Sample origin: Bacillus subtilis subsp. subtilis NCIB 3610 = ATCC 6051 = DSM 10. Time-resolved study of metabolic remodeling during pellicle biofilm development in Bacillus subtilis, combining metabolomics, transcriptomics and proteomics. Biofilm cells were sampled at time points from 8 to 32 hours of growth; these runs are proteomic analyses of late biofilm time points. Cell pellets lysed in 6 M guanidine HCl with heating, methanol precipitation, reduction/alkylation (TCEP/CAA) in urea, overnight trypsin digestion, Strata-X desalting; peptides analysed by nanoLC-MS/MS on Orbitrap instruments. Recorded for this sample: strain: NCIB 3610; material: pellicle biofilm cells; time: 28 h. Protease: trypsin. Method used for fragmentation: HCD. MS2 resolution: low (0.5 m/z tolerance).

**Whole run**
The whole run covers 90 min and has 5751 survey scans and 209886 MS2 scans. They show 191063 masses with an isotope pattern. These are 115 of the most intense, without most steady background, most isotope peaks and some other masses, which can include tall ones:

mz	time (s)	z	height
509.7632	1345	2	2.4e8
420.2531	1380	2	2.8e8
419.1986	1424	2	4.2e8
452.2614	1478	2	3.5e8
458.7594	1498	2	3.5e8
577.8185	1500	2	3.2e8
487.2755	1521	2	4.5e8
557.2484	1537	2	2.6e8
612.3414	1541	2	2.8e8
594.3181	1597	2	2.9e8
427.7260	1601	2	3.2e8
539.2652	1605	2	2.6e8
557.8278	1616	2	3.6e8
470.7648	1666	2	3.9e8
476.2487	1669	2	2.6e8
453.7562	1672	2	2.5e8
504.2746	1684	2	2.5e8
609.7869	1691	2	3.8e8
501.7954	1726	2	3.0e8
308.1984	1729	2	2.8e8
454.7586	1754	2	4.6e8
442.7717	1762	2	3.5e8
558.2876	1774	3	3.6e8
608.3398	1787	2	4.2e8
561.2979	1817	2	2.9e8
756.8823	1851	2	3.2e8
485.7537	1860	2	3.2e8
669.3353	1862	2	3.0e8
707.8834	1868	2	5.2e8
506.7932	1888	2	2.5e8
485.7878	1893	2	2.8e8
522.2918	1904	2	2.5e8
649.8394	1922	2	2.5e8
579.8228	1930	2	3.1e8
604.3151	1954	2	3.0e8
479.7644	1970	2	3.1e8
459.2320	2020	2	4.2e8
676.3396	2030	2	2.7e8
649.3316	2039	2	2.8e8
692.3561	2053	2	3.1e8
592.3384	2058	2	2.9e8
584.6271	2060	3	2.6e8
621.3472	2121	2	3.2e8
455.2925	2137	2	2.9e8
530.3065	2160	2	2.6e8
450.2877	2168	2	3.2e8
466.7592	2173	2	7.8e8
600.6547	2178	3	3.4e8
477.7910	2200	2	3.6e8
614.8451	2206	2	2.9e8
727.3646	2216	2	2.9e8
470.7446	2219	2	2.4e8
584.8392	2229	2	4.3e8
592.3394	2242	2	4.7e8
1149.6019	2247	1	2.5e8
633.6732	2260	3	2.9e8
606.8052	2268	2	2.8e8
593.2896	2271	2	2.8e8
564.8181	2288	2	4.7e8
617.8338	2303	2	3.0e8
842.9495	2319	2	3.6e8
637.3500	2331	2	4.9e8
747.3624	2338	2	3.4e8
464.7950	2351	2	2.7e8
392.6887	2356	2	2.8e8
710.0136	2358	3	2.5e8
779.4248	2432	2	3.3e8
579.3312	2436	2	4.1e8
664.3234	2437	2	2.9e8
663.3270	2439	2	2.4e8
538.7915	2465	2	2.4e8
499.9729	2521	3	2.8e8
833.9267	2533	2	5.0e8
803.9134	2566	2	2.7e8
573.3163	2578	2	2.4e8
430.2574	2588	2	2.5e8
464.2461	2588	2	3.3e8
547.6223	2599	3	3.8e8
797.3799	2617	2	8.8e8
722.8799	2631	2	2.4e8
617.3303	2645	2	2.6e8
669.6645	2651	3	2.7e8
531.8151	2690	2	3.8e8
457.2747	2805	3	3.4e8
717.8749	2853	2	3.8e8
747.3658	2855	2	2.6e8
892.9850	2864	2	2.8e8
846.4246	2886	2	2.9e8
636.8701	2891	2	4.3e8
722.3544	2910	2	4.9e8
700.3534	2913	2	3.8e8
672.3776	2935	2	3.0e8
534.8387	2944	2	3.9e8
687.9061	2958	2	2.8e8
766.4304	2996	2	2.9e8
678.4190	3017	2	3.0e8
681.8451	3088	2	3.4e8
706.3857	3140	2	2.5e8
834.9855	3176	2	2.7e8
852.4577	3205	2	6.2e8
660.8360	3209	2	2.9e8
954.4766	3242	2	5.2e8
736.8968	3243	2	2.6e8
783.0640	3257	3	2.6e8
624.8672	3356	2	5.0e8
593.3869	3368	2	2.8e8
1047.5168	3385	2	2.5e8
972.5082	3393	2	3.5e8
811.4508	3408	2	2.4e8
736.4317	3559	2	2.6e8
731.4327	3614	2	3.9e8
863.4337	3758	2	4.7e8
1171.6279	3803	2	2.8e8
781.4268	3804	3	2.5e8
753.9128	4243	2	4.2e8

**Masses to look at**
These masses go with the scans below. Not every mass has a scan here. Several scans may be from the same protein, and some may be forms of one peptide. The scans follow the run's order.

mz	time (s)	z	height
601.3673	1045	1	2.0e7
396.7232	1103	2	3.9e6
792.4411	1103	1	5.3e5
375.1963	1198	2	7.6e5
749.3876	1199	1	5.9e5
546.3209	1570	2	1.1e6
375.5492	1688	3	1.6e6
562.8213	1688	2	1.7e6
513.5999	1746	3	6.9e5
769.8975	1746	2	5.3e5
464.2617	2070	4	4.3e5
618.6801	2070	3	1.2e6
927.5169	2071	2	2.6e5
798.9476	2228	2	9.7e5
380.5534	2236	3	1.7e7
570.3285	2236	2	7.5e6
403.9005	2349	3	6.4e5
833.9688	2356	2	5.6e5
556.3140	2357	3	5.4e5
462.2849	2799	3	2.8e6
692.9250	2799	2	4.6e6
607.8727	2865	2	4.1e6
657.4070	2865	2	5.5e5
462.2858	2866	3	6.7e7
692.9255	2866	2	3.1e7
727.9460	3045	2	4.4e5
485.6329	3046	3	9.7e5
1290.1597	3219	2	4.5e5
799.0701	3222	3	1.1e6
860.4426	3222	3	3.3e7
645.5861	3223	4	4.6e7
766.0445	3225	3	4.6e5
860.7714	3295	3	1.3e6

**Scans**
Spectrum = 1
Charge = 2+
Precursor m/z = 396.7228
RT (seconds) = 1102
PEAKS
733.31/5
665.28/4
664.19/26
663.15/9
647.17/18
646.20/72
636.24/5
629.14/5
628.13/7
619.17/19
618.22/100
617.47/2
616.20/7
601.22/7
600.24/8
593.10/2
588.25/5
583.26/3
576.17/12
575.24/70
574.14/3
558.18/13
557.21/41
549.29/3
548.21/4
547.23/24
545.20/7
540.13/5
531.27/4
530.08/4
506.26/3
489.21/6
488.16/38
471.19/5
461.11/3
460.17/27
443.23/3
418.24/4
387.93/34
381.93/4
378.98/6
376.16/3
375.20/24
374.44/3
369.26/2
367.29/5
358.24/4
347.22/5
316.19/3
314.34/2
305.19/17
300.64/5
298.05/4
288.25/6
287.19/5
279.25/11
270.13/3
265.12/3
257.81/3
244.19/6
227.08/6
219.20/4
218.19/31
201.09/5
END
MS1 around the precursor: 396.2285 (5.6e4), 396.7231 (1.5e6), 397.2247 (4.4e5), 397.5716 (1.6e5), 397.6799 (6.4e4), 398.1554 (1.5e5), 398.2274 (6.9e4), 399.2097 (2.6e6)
Candidate sequences:
  RSMLSAK | 0.99
Assignments: 646.20 b(6); 575.24 b(5); 557.21 b(5)-H2O; 488.16 b(4); 387.93 precursor-H2O(2+); 218.19 y(2); 375.20 b(3); 547.23 a(5); 647.17 b(6) isotope; 305.19 y(3); 558.18 b(5)-H2O isotope; 576.17 b(5) isotope; 489.21 b(4) isotope; 227.08 b(2)-NH3; 244.19 b(2); 347.22 a(3); 287.19 y(3)-H2O; 636.24 y(6); 471.19 b(4)-NH3; 531.27 y(5)-H2O; 418.24 y(4); 376.16 b(3) isotope

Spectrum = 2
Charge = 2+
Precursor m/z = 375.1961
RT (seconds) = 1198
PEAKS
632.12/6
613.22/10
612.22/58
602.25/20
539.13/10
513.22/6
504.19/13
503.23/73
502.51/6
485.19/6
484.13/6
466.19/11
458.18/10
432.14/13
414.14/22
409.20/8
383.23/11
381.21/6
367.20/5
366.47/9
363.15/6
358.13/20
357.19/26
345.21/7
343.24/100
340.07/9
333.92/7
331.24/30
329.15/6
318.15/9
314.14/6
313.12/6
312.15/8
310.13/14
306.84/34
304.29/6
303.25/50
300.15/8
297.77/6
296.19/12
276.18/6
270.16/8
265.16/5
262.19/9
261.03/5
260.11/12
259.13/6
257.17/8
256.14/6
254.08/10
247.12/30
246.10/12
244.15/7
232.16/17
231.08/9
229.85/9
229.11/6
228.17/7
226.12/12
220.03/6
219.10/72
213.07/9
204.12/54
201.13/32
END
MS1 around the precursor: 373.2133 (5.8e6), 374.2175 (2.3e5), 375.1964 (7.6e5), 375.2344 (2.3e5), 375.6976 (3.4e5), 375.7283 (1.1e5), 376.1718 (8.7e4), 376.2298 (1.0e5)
Candidate sequences:
  M[Oxidation]VAEVGK | 0.99
Assignments: 503.23 y(5); 219.10 a(2); 204.12 y(2); 303.25 y(3); 247.12 b(2); 602.25 y(6); 504.19 y(5) isotope; 432.14 y(4); 318.15 b(3); 366.47 precursor-H2O(2+); 300.15 b(3)-H2O

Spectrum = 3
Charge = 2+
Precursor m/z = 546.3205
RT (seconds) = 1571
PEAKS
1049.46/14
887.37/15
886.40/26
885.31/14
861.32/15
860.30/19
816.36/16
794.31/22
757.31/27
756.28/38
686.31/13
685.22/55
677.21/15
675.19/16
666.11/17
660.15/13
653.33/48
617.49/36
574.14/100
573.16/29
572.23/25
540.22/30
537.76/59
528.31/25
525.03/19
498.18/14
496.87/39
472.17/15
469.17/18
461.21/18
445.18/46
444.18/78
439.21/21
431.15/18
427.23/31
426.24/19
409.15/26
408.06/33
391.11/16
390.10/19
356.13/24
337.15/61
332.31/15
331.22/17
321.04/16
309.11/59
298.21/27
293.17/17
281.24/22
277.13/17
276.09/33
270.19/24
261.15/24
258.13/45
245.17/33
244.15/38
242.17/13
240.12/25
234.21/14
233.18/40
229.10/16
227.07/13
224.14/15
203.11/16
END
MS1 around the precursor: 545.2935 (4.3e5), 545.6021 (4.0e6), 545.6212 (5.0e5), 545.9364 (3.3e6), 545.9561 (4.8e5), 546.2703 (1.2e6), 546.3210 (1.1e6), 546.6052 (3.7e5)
Candidate sequences:
  VK[Butyryl]ELLYEK | 0.90
Assignments: 653.33 b(5); 258.13 y(2)-H2O; 496.87 y(7)(2+); 276.09 y(2); 427.23 b(3); 540.22 b(4); 298.21 b(2); 270.19 a(2); 794.31 y(6); 439.21 y(3); 816.36 b(6)

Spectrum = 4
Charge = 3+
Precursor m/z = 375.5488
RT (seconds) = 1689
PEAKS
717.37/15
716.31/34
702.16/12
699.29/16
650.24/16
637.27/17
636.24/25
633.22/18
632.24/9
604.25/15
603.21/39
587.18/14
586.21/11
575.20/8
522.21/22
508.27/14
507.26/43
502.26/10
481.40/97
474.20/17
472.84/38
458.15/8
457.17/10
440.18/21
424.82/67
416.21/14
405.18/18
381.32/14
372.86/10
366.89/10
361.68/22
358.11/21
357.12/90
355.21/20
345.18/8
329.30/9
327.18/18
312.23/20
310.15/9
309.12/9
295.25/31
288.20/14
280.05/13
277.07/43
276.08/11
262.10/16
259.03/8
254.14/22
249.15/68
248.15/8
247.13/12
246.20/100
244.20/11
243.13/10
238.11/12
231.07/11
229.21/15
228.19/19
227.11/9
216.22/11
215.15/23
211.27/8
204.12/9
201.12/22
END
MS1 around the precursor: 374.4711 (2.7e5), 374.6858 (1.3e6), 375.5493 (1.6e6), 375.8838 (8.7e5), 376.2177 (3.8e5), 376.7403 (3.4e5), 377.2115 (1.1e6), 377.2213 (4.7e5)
Candidate sequences:
  YLK[Butyryl]QFEVK | 0.90
Assignments: 246.20 y(2); 481.40 y(7)(2+); 249.15 a(2); 424.82 y(6)(2+); 277.07 b(2); 603.21 b(4); 522.21 y(4); 440.18 b(6)(2+); 650.24 y(5); 604.25 b(4) isotope; 457.17 b(3)-H2O; 259.03 b(2)-H2O

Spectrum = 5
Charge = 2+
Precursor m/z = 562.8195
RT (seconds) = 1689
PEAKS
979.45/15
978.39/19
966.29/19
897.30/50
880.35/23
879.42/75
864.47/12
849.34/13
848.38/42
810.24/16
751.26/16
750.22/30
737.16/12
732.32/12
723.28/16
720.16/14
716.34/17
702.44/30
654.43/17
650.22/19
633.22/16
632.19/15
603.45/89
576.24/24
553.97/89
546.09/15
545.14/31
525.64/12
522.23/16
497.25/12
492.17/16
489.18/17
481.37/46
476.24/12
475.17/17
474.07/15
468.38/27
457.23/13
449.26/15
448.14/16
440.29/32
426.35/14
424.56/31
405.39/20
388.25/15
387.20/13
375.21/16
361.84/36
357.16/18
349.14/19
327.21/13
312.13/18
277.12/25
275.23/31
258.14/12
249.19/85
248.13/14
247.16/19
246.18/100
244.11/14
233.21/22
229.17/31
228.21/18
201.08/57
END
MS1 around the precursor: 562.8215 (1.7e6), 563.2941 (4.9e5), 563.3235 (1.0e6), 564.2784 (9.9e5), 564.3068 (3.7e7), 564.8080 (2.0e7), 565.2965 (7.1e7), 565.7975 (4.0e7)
The same neutral mass as scan 4, at another charge and at about the same time. Recurring here: scan 4's b(2), b(4), b(6)(2+), y(2), y(4), y(5) and y(7)(2+).
Candidate sequences:
  YLK[Butyryl]QFEVK | 0.90
Assignments: 246.18 y(2); 603.45 b(4); 553.97 precursor-H2O(2+); 249.19 a(2); 879.42 b(6); 481.37 y(7)(2+); 848.38 y(6); 440.29 b(6)(2+); 750.22 b(5); 277.12 b(2); 880.35 b(6) isotope; 650.22 y(5); 978.39 b(7); 228.21 y(2)-H2O; 357.16 y(3)-H2O; 475.17 b(3); 522.23 y(4); 751.26 b(5) isotope; 375.21 y(3); 979.45 b(7) isotope; 849.34 y(6) isotope; 457.23 b(3)-H2O; 732.32 b(5)-H2O

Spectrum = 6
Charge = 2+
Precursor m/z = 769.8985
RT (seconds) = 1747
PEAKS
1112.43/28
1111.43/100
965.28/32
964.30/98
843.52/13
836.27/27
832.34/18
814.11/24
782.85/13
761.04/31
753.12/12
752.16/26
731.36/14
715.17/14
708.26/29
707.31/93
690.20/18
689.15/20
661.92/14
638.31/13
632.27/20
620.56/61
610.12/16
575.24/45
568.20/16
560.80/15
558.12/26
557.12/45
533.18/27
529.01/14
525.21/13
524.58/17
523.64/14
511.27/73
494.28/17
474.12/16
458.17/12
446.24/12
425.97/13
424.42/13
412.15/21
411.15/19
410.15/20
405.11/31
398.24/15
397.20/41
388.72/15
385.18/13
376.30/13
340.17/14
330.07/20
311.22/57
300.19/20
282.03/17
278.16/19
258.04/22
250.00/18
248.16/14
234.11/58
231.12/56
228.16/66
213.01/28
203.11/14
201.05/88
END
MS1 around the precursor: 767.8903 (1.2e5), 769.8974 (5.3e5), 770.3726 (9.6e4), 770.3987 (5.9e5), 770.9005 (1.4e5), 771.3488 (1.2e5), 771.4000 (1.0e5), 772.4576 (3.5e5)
Candidate sequences:
  EAVKFGAEPVNYSK | 0.99
Assignments: 1111.43 y(10); 964.30 y(9); 707.31 y(6); 201.05 b(2); 511.27 y(4); 620.56 y(11)(2+); 234.11 y(2); 575.24 b(5); 397.20 y(3); 965.28 y(9) isotope; 761.04 precursor-H2O(2+); 708.26 y(6) isotope; 1112.43 y(10) isotope; 836.27 y(7); 410.15 b(4)-H2O; 300.19 b(3); 632.27 b(6); 832.34 b(8); 282.03 b(3)-H2O; 398.24 y(3) isotope

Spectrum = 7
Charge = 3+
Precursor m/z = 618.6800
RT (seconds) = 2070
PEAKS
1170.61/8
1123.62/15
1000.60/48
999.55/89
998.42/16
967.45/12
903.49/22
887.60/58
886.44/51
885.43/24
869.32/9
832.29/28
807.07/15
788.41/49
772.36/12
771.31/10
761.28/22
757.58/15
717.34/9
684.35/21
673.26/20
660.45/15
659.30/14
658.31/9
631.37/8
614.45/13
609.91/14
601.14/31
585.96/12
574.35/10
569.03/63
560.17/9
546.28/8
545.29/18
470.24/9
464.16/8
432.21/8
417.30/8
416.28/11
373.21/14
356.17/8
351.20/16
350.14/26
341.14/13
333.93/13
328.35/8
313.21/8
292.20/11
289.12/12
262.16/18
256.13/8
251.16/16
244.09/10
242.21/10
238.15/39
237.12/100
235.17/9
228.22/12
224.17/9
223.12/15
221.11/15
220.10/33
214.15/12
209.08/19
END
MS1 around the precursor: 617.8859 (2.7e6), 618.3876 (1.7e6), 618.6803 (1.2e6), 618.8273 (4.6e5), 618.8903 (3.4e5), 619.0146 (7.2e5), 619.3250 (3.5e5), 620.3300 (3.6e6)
Candidate sequences:
  KIVNATGPWVDQLREK | 0.99
Assignments: 887.60 y(7); 788.41 y(6); 684.35 b(7); 673.26 y(5); 545.29 y(4); 757.58 y(13)(2+); 807.07 y(14)(2+); 341.14 b(3); 614.45 y(10)(2+); 214.15 a(2); 228.22 b(4)(2+); 585.96 y(9)(2+); 967.45 b(9); 242.21 b(2); 1170.61 y(9); 313.21 a(3); 546.28 y(4) isotope; 432.21 y(3)

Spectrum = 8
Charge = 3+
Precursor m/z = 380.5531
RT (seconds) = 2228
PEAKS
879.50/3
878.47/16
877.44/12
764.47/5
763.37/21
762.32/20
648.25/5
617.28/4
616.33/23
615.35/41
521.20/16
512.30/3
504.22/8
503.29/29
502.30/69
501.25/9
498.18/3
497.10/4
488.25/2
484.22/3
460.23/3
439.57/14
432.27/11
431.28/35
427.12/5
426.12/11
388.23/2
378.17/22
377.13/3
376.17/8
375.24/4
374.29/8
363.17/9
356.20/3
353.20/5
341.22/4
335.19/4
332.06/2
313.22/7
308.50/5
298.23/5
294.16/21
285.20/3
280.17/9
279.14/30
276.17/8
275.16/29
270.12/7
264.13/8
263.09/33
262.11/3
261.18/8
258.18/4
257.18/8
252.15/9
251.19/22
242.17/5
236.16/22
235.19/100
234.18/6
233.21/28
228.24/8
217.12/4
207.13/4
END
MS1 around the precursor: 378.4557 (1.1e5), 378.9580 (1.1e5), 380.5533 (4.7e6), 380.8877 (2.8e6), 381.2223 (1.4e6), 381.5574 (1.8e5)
Candidate sequences:
  VYDFLAGVKK | 0.99
Assignments: 235.19 a(2); 502.30 y(5); 615.35 y(6); 431.28 y(4); 263.09 b(2); 503.29 y(5) isotope; 275.16 y(2); 378.17 b(3); 762.32 y(7); 521.20 y(9)(2+); 439.57 y(8)(2+); 877.44 y(8); 432.27 y(4) isotope; 257.18 y(2)-H2O; 374.29 y(3); 356.20 y(3)-H2O

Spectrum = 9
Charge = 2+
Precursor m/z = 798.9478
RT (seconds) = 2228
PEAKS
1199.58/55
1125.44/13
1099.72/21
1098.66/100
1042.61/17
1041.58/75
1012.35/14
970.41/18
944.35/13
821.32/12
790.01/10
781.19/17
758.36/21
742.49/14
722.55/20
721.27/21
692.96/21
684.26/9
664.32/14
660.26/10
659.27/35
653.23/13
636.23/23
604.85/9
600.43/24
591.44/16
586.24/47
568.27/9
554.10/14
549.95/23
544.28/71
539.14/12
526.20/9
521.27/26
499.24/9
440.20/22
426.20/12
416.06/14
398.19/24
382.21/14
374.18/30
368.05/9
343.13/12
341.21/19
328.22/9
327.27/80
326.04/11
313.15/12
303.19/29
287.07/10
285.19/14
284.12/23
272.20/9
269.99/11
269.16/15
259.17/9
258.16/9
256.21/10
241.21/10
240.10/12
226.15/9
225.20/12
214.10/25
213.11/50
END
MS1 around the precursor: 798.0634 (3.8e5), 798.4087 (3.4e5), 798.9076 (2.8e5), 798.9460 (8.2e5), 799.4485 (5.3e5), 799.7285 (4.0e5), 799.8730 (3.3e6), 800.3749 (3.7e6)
Candidate sequences: no confident match

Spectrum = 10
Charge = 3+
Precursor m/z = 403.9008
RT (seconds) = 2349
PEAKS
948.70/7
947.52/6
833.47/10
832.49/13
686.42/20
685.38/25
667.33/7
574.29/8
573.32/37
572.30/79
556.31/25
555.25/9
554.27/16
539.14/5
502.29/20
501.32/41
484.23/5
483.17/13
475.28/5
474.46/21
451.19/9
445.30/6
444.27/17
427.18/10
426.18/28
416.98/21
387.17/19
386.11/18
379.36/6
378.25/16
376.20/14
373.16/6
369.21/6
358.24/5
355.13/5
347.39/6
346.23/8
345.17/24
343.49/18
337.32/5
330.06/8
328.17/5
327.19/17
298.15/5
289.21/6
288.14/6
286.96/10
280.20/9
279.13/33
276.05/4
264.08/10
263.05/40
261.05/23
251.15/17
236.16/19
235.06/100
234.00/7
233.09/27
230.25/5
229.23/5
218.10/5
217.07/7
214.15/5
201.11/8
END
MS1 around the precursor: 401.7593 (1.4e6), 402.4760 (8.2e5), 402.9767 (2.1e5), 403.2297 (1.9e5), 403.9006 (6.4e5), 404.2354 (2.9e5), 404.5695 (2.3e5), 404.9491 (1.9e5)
Against scan 8, the neutral mass is about 70.04 Da heavier. Recurring here: scan 8's b(2). Shifted by that mass: that scan's y(2) to 345.17, y(3) to 444.27, y(4) to 501.32, y(5) to 572.30, y(6) to 685.38.
Candidate sequences:
  VYDFLAGVK[Butyryl]K | 0.85
  VYDFLAGVKK[Butyryl] | 0.05
Assignments for the leading candidate: 235.06 a(2); 572.30 y(5); 501.32 y(4); 263.05 b(2); 573.32 y(5) isotope; 426.18 y(3)-H2O; 685.38 y(6); 556.31 y(9)(2+); 345.17 y(2); 474.46 y(8)(2+); 416.98 y(7)(2+); 343.49 y(6)(2+); 251.15 y(4)(2+); 327.19 y(2)-H2O; 444.27 y(3); 832.49 y(7); 483.17 y(4)-H2O; 286.96 y(5)(2+); 445.30 y(3) isotope; 947.52 y(8); 355.13 b(6)(2+)

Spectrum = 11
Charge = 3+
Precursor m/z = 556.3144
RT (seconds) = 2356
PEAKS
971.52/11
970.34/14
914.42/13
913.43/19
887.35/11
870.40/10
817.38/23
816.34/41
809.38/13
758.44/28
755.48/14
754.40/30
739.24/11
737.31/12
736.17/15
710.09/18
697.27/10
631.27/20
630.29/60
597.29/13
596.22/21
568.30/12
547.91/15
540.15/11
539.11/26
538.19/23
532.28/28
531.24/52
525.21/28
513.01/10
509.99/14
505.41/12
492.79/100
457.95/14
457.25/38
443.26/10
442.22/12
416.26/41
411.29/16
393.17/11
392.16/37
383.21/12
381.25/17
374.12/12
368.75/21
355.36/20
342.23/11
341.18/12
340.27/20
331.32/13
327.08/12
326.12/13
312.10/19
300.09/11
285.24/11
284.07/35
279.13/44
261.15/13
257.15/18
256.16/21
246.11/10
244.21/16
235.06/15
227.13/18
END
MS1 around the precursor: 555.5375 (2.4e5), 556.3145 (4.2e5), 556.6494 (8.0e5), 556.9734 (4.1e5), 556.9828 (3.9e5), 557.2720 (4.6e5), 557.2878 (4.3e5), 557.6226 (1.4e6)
Candidate sequences:
  K[Butyryl]IVNATGPWVDQLR | 0.85
Assignments: 630.29 y(5); 531.24 y(4); 816.34 y(6); 416.26 y(3); 457.25 y(7)(2+); 284.07 a(2); 754.40 b(7); 525.21 b(4); 817.38 y(6) isotope; 596.22 b(5); 631.27 y(5) isotope; 913.43 y(7); 312.10 b(2); 411.29 b(3); 755.48 b(7) isotope; 914.42 y(7) isotope; 383.21 a(3); 697.27 b(6)

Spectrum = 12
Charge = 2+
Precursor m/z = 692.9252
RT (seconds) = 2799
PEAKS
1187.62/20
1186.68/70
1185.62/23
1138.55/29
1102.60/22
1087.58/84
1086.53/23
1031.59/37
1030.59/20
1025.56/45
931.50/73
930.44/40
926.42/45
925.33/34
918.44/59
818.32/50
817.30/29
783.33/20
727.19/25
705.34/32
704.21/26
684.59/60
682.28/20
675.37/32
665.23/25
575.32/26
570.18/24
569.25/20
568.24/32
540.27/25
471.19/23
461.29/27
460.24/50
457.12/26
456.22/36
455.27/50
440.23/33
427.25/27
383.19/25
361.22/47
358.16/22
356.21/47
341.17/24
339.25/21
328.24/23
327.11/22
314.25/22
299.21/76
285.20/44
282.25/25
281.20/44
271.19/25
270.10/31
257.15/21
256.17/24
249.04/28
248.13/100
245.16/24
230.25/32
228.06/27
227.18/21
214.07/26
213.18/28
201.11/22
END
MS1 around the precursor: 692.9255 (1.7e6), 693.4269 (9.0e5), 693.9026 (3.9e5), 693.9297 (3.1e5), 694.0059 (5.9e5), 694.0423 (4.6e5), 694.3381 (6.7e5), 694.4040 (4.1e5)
Candidate sequences:
  KAVGVLIEDVLTK | 0.99
Assignments: 248.13 y(2); 299.21 b(3); 460.24 y(4); 455.27 b(5); 356.21 b(4); 361.22 y(3); 281.20 b(3)-H2O; 930.44 y(8); 568.24 b(6); 817.30 y(7); 427.25 a(5); 704.21 y(6); 575.32 y(5); 341.17 b(7)(2+); 1086.53 y(10); 1185.62 y(11); 328.24 a(4); 339.25 b(4)-NH3

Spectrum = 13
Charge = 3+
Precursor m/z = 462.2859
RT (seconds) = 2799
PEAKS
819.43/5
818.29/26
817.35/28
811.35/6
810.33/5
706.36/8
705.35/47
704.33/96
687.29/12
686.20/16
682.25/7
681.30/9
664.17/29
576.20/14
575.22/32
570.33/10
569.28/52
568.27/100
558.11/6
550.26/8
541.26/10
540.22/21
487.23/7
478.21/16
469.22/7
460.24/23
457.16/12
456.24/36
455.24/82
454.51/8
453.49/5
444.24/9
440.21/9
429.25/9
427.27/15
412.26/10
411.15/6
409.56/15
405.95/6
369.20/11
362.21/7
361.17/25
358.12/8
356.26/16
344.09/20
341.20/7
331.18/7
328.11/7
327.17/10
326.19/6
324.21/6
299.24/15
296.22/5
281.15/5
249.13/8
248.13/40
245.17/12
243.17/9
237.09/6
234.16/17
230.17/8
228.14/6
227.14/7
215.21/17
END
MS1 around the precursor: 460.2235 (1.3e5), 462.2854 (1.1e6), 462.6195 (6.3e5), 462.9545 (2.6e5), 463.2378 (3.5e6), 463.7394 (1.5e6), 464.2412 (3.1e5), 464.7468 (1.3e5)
The same neutral mass as scan 12, in a different charge state and at about the same time. Recurring here: that scan's b(6), b(7)(2+), y(2), y(3), y(4), y(5), y(6) and y(7).
Candidate sequences:
  KAVGVLIEDVLTK | 0.99
Assignments: 568.27 b(6); 704.33 y(6); 455.24 b(5); 705.35 y(6) isotope; 248.13 y(2); 575.22 y(5); 817.35 y(7); 361.17 y(3); 460.24 y(4); 356.26 b(4); 427.27 a(5); 299.24 b(3); 576.20 y(5) isotope; 230.17 y(2)-H2O; 362.21 y(3) isotope; 341.20 b(7)(2+); 281.15 b(3)-H2O; 810.33 b(8)

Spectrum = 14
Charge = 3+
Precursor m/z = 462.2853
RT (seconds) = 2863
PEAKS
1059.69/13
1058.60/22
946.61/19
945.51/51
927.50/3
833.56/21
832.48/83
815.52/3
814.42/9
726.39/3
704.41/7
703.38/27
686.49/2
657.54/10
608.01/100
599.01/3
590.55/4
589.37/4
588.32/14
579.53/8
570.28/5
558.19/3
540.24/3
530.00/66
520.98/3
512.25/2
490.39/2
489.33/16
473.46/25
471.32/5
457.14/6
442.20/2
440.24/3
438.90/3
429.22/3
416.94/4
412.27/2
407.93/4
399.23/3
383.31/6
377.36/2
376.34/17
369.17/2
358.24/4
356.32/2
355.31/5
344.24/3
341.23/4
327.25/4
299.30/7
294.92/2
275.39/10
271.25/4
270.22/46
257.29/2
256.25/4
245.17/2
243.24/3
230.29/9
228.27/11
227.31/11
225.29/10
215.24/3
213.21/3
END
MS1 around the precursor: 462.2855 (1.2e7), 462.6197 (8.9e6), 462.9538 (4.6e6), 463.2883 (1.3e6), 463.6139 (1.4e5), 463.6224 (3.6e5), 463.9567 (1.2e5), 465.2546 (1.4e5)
Candidate sequences:
  AVGVLIEDVLTKK | 0.99
Assignments: 608.01 y(11)(2+); 832.48 y(7); 530.00 y(9)(2+); 945.51 y(8); 703.38 y(6); 473.46 y(8)(2+); 1058.60 y(9); 833.56 y(7) isotope; 946.61 y(8) isotope; 376.34 y(3); 489.33 y(4); 588.32 y(5); 1059.69 y(9) isotope; 275.39 y(2); 657.54 y(12)(2+); 814.42 y(7)-H2O; 579.53 y(10)(2+); 704.41 y(6) isotope; 471.32 y(4)-H2O; 358.24 y(3)-H2O; 327.25 b(4); 589.37 y(5) isotope; 416.94 y(7)(2+); 440.24 b(5); 815.52 y(7)-H2O isotope; 927.50 y(8)-H2O; 399.23 b(8)(2+); 245.17 y(4)(2+); 490.39 y(4) isotope; 377.36 y(3) isotope; 412.27 a(5)

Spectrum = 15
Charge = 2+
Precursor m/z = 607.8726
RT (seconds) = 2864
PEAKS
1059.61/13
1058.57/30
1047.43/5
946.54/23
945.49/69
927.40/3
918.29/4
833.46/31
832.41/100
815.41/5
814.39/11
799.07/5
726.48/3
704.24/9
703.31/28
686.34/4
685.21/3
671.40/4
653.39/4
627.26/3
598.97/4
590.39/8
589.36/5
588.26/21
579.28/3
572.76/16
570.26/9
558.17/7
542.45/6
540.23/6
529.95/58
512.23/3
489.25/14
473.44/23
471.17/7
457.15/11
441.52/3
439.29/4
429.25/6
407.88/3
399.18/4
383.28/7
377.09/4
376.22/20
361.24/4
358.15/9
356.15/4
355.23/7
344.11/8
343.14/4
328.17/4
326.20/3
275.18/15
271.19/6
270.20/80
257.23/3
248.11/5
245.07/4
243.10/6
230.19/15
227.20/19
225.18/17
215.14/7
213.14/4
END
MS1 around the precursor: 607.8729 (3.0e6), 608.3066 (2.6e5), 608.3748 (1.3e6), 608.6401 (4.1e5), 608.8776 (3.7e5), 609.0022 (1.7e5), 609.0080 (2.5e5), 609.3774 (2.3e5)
Compared with scan 14, the neutral mass is about 170.10 Da lighter. The two peak together, so the shorter may have broken off the longer in the ion source. Recurring here: scan 14's y(5), y(6), y(7), y(8), y(8)(2+), y(9), y(9)(2+) and y(10)(2+). Moved by the same mass: that scan's b(5) to 270.20 (b(3) here).
Candidate sequences:
  GVLIEDVLTKK | 0.99
Assignments: 832.41 y(7); 270.20 b(3); 945.49 y(8); 529.95 y(9)(2+); 833.46 y(7) isotope; 1058.57 y(9); 703.31 y(6); 473.44 y(8)(2+); 946.54 y(8) isotope; 588.26 y(5); 376.22 y(3); 275.18 y(2); 489.25 y(4); 1059.61 y(9) isotope; 814.39 y(7)-H2O; 358.15 y(3)-H2O; 704.24 y(6) isotope; 570.26 y(10)-H2O(2+) or y(5)-H2O; 383.28 b(4); 355.23 a(4); 471.17 y(4)-H2O; 589.36 y(5) isotope; 377.09 y(3) isotope; 686.34 y(6)-NH3; 927.40 y(8)-H2O; 726.48 b(7); 627.26 b(6); 257.23 y(2)-H2O; 512.23 b(5); 579.28 y(10)(2+)

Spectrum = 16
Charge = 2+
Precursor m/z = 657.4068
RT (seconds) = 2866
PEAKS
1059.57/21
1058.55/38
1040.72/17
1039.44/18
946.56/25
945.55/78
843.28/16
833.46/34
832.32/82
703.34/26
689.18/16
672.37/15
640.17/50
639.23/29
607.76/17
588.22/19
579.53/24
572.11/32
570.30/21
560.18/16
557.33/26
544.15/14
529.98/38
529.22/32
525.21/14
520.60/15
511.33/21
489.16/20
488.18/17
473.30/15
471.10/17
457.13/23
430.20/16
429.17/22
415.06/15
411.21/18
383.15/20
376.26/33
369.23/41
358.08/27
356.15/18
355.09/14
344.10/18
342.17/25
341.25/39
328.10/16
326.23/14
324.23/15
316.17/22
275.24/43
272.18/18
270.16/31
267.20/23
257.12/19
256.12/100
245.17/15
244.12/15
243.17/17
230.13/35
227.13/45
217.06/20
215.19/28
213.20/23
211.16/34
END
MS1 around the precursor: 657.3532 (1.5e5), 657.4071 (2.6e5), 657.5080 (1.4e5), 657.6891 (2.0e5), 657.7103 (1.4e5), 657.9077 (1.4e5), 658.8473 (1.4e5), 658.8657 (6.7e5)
Against scan 14, this peptide measures about 71.04 Da lighter. The two peak together, so the shorter may have broken off the longer in the ion source. Recurring here: scan 14's y(4), y(6), y(7), y(8), y(8)(2+), y(9), y(9)(2+) and y(10)(2+). Moved by the same mass: scan 14's b(4) to 256.12 (b(3) here), b(5) to 369.23 (b(4) here).
Candidate sequences:
  VGVLIEDVLTKK | 0.99
Assignments: 256.12 b(3); 832.32 y(7); 945.55 y(8); 275.24 y(2); 369.23 b(4); 341.25 a(4); 529.98 y(9)(2+); 1058.55 y(9); 833.46 y(7) isotope; 376.26 y(3); 703.34 y(6); 946.56 y(8) isotope; 579.53 y(10)(2+); 1059.57 y(9) isotope; 489.16 y(4); 1039.44 b(10); 473.30 y(8)(2+)

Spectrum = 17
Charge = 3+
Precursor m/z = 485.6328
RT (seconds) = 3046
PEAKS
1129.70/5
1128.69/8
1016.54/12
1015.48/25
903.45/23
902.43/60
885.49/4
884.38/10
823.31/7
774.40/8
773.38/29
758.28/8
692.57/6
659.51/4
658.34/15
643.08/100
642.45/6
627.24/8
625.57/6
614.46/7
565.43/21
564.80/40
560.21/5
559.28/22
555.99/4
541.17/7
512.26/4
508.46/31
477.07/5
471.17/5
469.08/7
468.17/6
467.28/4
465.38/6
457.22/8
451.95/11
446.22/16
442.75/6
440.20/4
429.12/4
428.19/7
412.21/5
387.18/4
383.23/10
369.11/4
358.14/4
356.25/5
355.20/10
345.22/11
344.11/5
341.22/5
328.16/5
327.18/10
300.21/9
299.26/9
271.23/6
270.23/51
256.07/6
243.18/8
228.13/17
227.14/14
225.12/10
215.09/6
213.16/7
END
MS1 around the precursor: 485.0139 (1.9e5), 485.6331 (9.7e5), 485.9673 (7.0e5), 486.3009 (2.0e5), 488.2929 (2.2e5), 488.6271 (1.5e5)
Against scan 14, the neutral mass is about 70.04 Da heavier. Recurring here: that scan's b(5). Shifted by that mass: scan 14's y(2) to 345.22, y(3) to 446.22, y(4) to 559.28, y(5) to 658.34, y(6) to 773.38.
Candidate sequences:
  AVGVLIEDVLTK[Butyryl]K | 0.75
  AVGVLIEDVLTKK[Butyryl] | 0.05
Assignments for the leading candidate: 643.08 y(11)(2+); 902.43 y(7); 564.80 y(9)(2+); 508.46 y(8)(2+); 773.38 y(6); 1015.48 y(8); 903.45 y(7) isotope; 559.28 y(4); 228.13 b(3); 446.22 y(3); 658.34 y(5); 1016.54 y(8) isotope; 451.95 y(7)(2+); 345.22 y(2); 327.18 b(4) or y(2)-H2O; 1128.69 y(9); 774.40 y(6) isotope; 614.46 y(10)(2+); 428.19 y(3)-H2O; 692.57 y(12)(2+); 560.21 y(4) isotope; 1129.70 y(9) isotope; 412.21 a(5); 440.20 b(5); 387.18 y(6)(2+); 659.51 y(5) isotope

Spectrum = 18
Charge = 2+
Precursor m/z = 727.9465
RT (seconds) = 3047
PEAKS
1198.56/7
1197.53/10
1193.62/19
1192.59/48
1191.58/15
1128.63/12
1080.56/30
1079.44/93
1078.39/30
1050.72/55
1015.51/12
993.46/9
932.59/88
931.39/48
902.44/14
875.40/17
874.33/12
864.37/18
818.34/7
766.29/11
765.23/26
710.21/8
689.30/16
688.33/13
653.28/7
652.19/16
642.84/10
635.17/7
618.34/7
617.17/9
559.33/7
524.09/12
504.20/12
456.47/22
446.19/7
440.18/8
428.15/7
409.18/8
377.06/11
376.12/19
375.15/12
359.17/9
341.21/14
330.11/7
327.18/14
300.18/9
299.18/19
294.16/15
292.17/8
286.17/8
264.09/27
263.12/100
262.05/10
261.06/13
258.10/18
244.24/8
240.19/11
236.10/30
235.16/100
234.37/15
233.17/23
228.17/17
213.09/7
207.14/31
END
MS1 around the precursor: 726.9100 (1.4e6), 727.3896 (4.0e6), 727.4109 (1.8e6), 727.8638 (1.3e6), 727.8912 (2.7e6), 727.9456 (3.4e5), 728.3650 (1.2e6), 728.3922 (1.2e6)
Candidate sequences:
  AVGVLIEDVLTK[Butyryl]K | 0.20
  AVGVLIEDVLTKK[Butyryl] | 0.10
Assignments for the leading candidate: 299.18 a(4); 228.17 b(3); 327.18 b(4); 902.44 y(7); 1128.63 y(9); 1015.51 y(8); 642.84 y(11)(2+); 440.18 b(5); 446.19 y(3); 559.33 y(4); 428.15 y(3)-H2O

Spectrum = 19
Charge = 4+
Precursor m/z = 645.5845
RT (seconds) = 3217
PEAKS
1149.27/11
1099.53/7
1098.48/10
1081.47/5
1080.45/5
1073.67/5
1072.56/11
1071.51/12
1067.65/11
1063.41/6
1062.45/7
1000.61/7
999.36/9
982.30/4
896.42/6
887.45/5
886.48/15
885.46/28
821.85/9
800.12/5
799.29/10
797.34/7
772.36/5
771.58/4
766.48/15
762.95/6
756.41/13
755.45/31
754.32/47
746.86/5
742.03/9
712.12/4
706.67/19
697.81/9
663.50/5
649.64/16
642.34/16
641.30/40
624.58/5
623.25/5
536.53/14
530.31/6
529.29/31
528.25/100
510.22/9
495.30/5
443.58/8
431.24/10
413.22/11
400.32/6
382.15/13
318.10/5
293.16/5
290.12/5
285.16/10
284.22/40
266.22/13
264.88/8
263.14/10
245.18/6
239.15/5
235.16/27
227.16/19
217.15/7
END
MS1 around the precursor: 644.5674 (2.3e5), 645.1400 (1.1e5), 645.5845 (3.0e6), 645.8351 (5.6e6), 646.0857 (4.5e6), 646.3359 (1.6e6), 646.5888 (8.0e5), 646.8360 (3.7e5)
Candidate sequences:
  AIVYENGPHVTTPEWMLLPFHK | 0.99
Assignments: 528.25 y(4); 754.32 y(6); 284.22 y(2) or b(3); 641.30 y(5); 529.29 y(4) isotope; 885.46 y(7); 642.34 y(5) isotope; 886.48 y(7) isotope; 536.53 y(8)(2+); 266.22 b(3)-H2O or y(2)-H2O; 1071.51 y(8); 413.22 y(3)-H2O; 431.24 y(3); 799.29 y(20)(3+); 510.22 y(4)-H2O; 264.88 y(4)(2+); 1062.45 b(10)-H2O; 623.25 y(5)-H2O; 1080.45 b(10)

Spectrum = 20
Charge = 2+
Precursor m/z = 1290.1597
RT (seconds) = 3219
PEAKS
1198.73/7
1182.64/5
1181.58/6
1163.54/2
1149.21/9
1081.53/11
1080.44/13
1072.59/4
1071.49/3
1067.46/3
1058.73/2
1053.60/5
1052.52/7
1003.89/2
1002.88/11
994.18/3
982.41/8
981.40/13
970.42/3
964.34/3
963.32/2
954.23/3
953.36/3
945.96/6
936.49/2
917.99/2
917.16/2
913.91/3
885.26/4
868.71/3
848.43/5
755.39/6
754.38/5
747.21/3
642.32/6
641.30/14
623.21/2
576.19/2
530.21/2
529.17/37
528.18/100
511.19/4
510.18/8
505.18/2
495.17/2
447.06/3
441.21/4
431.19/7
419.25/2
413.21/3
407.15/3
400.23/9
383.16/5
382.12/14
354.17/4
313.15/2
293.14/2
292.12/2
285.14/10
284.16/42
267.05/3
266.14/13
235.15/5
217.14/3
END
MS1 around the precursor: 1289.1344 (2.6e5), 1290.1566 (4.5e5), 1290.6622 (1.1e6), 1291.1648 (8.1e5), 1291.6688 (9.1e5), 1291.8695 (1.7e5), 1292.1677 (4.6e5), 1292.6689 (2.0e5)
Same neutral mass as scan 19, in a different charge state and at about the same time. Shared peaks include scan 19's b(10), y(3), y(4), y(5), y(6) and y(8).
Candidate sequences:
  AIVYENGPHVTTPEWMLLPFHK | 0.98
Assignments: 528.18 y(4); 284.16 b(3) or y(2); 529.17 y(4) isotope; 641.30 y(5); 266.14 b(3)-H2O; 1080.44 b(10); 981.40 b(9); 1002.88 y(17)(2+); 1081.53 b(10) isotope; 982.41 b(9) isotope; 510.18 y(4)-H2O; 1052.52 a(10); 431.19 y(3); 1181.58 b(11); 642.32 y(5) isotope; 754.38 y(6); 747.21 b(7); 1071.49 y(8); 964.34 b(9)-NH3; 413.21 y(3)-H2O; 953.36 a(9); 623.21 y(5)-H2O; 576.19 b(5); 1163.54 b(11)-H2O; 419.25 a(4); 963.32 b(9)-H2O

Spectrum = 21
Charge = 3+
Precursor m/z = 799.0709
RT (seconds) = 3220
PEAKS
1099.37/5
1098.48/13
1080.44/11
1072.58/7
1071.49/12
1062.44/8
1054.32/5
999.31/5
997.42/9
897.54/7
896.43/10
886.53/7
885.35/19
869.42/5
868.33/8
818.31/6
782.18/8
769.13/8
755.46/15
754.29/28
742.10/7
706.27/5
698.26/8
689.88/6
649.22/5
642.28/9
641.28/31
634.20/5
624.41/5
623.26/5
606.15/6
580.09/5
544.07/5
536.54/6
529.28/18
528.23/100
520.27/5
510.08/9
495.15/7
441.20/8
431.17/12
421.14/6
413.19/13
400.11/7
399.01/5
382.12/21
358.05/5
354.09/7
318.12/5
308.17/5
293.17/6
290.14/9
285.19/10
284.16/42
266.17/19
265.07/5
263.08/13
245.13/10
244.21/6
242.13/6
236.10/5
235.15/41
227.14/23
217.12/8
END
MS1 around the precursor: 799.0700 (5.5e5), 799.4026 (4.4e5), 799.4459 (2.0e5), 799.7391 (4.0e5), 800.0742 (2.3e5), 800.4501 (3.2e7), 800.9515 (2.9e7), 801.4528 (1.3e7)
Relative to scan 20, the neutral mass is about 184.11 Da lighter. Shared peaks include scan 20's y(3), y(4), y(5), y(6) and y(8). Moved by the same mass: scan 20's b(10) to 896.43 (b(8) here), b(11) to 997.42 (b(9) here).
Candidate sequences:
  VYENGPHVTTPEWMLLPFHK | 0.99
Assignments: 528.23 y(4); 284.16 y(2); 235.15 a(2); 641.28 y(5); 754.29 y(6); 885.35 y(7); 266.17 y(2)-H2O; 529.28 y(4) isotope; 755.46 y(6) isotope; 1098.48 b(10); 263.08 b(2); 413.19 y(3)-H2O; 431.17 y(3); 1071.49 y(8); 1080.44 b(10)-H2O; 896.43 b(8); 245.13 b(2)-H2O; 997.42 b(9); 886.53 y(7) isotope; 1072.58 y(8) isotope; 897.54 b(8) isotope; 1099.37 b(10) isotope; 649.22 y(10)(2+); 623.26 y(5)-H2O

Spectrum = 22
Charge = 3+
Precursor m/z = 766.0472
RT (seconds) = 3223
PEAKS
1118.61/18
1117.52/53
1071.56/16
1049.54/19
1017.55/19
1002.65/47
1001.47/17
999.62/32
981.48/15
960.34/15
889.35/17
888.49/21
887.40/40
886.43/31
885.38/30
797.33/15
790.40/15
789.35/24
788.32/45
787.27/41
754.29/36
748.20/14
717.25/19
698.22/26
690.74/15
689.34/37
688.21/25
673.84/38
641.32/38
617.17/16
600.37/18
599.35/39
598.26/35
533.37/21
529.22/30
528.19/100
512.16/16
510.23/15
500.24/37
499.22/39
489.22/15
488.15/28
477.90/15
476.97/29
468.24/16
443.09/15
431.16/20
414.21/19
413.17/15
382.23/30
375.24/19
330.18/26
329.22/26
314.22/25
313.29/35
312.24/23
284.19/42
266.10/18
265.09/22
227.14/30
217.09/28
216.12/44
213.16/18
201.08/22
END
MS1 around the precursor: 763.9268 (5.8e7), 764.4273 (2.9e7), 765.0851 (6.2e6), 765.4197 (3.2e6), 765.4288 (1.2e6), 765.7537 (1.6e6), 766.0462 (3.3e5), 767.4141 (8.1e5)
Relative to scan 21, the neutral mass is about 99.07 Da lighter. Recurring here: scan 21's y(2), y(3), y(4), y(5), y(6), y(7) and y(8). Shifted by that mass: that scan's b(8) to 797.33 (b(7) here).
Candidate sequences:
  YENGPHVTTPEWMLLPFHK | 0.99
Assignments: 528.19 y(4); 1002.65 y(17)(2+); 216.12 y(3)(2+); 284.19 y(2); 641.32 y(5); 754.29 y(6); 885.38 y(7); 529.22 y(4) isotope; 698.22 b(6); 265.09 a(2); 431.16 y(3); 414.21 y(3)-NH3; 1071.56 y(8); 413.17 y(3)-H2O; 797.33 b(7); 510.23 y(4)-H2O

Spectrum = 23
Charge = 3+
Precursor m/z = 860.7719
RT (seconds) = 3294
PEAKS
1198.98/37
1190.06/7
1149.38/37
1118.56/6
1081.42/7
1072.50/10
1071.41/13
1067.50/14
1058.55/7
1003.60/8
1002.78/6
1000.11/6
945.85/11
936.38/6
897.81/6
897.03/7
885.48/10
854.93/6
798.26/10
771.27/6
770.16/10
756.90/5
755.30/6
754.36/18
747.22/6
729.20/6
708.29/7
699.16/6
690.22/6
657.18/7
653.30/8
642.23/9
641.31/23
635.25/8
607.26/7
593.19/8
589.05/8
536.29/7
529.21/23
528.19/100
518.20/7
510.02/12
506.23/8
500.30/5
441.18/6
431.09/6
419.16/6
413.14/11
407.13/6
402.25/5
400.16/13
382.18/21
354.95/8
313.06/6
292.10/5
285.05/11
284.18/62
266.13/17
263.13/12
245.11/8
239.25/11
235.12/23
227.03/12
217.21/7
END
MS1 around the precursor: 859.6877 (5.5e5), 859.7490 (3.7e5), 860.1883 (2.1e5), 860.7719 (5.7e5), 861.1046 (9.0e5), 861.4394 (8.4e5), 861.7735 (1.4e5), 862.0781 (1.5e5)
Candidate sequences:
  AIVYEN[Deamidated]GPHVTTPEWMLLPFHK | 0.40
Assignments: 528.19 y(4); 284.18 b(3) or y(2); 1149.38 y(19)(2+) or b(20)(2+); 1198.98 y(20)(2+); 529.21 y(4) isotope; 641.31 y(5); 754.36 y(6); 266.13 b(3)-H2O or y(2)-H2O; 1067.50 y(18)(2+); 1071.41 y(8); 945.85 y(16)(2+); 413.14 y(3)-H2O; 885.48 y(7); 1072.50 y(8) isotope; 1058.55 y(18)-H2O(2+); 536.29 y(8)(2+); 1081.42 b(10); 936.38 y(16)-H2O(2+); 431.09 y(3); 419.16 a(4)

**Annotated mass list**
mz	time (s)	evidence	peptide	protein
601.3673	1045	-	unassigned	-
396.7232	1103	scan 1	RSMLSAK	glpD
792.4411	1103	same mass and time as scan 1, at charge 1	RSMLSAK	glpD
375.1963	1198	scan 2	M[Oxidation]VAEVGK	glpD
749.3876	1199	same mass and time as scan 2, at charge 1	M[Oxidation]VAEVGK	glpD
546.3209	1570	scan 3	VK[Butyryl]ELLYEK	glpD
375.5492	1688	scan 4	YLK[Butyryl]QFEVK	glpD
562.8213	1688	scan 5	YLK[Butyryl]QFEVK	glpD
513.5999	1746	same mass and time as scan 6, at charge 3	EAVKFGAEPVNYSK	glpD
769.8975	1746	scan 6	EAVKFGAEPVNYSK	glpD
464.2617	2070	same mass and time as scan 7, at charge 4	KIVNATGPWVDQLREK	glpD
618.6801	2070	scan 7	KIVNATGPWVDQLREK	glpD
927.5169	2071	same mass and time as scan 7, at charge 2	KIVNATGPWVDQLREK	glpD
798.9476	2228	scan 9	unassigned	-
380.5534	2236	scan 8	VYDFLAGVKK	glpD
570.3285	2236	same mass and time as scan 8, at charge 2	VYDFLAGVKK	glpD
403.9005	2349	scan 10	VYDFLAGVK[Butyryl]K (site uncertain)	glpD
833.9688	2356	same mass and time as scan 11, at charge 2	K[Butyryl]IVNATGPWVDQLR	glpD
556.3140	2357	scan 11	K[Butyryl]IVNATGPWVDQLR	glpD
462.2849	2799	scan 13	KAVGVLIEDVLTK	glpD
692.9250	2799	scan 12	KAVGVLIEDVLTK	glpD
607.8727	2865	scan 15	GVLIEDVLTKK	glpD
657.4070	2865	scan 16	VGVLIEDVLTKK	glpD
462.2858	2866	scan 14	AVGVLIEDVLTKK	glpD
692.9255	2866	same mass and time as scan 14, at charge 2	AVGVLIEDVLTKK	glpD
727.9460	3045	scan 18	AVGVLIEDVLTK[Butyryl]K (only a guess)	glpD, if the peptide is right
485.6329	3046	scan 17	AVGVLIEDVLTK[Butyryl]K (uncertain)	glpD, if the peptide is right
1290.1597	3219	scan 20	AIVYENGPHVTTPEWMLLPFHK	glpD
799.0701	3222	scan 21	VYENGPHVTTPEWMLLPFHK	glpD
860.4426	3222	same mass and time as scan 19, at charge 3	AIVYENGPHVTTPEWMLLPFHK	glpD
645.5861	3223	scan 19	AIVYENGPHVTTPEWMLLPFHK	glpD
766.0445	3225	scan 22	YENGPHVTTPEWMLLPFHK	glpD
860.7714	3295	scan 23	AIVYEN[Deamidated]GPHVTTPEWMLLPFHK (only a guess)	glpD, if the peptide is right

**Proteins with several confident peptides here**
- Scans 1, 2, 3, 4, 5, 6, 7, 8, 10, 11, 12, 13, 14, 15, 16, 19, 20, 21 and 22: 15 peptides of Aerobic glycerol-3-phosphate dehydrogenase (glpD, P18158). These scans cover residues 74-88, 91-112, 127-136, 140-146, 183-204, 206-219 and 227-242 of its 555 residues. Scans 17, 18 and 23 may belong here too.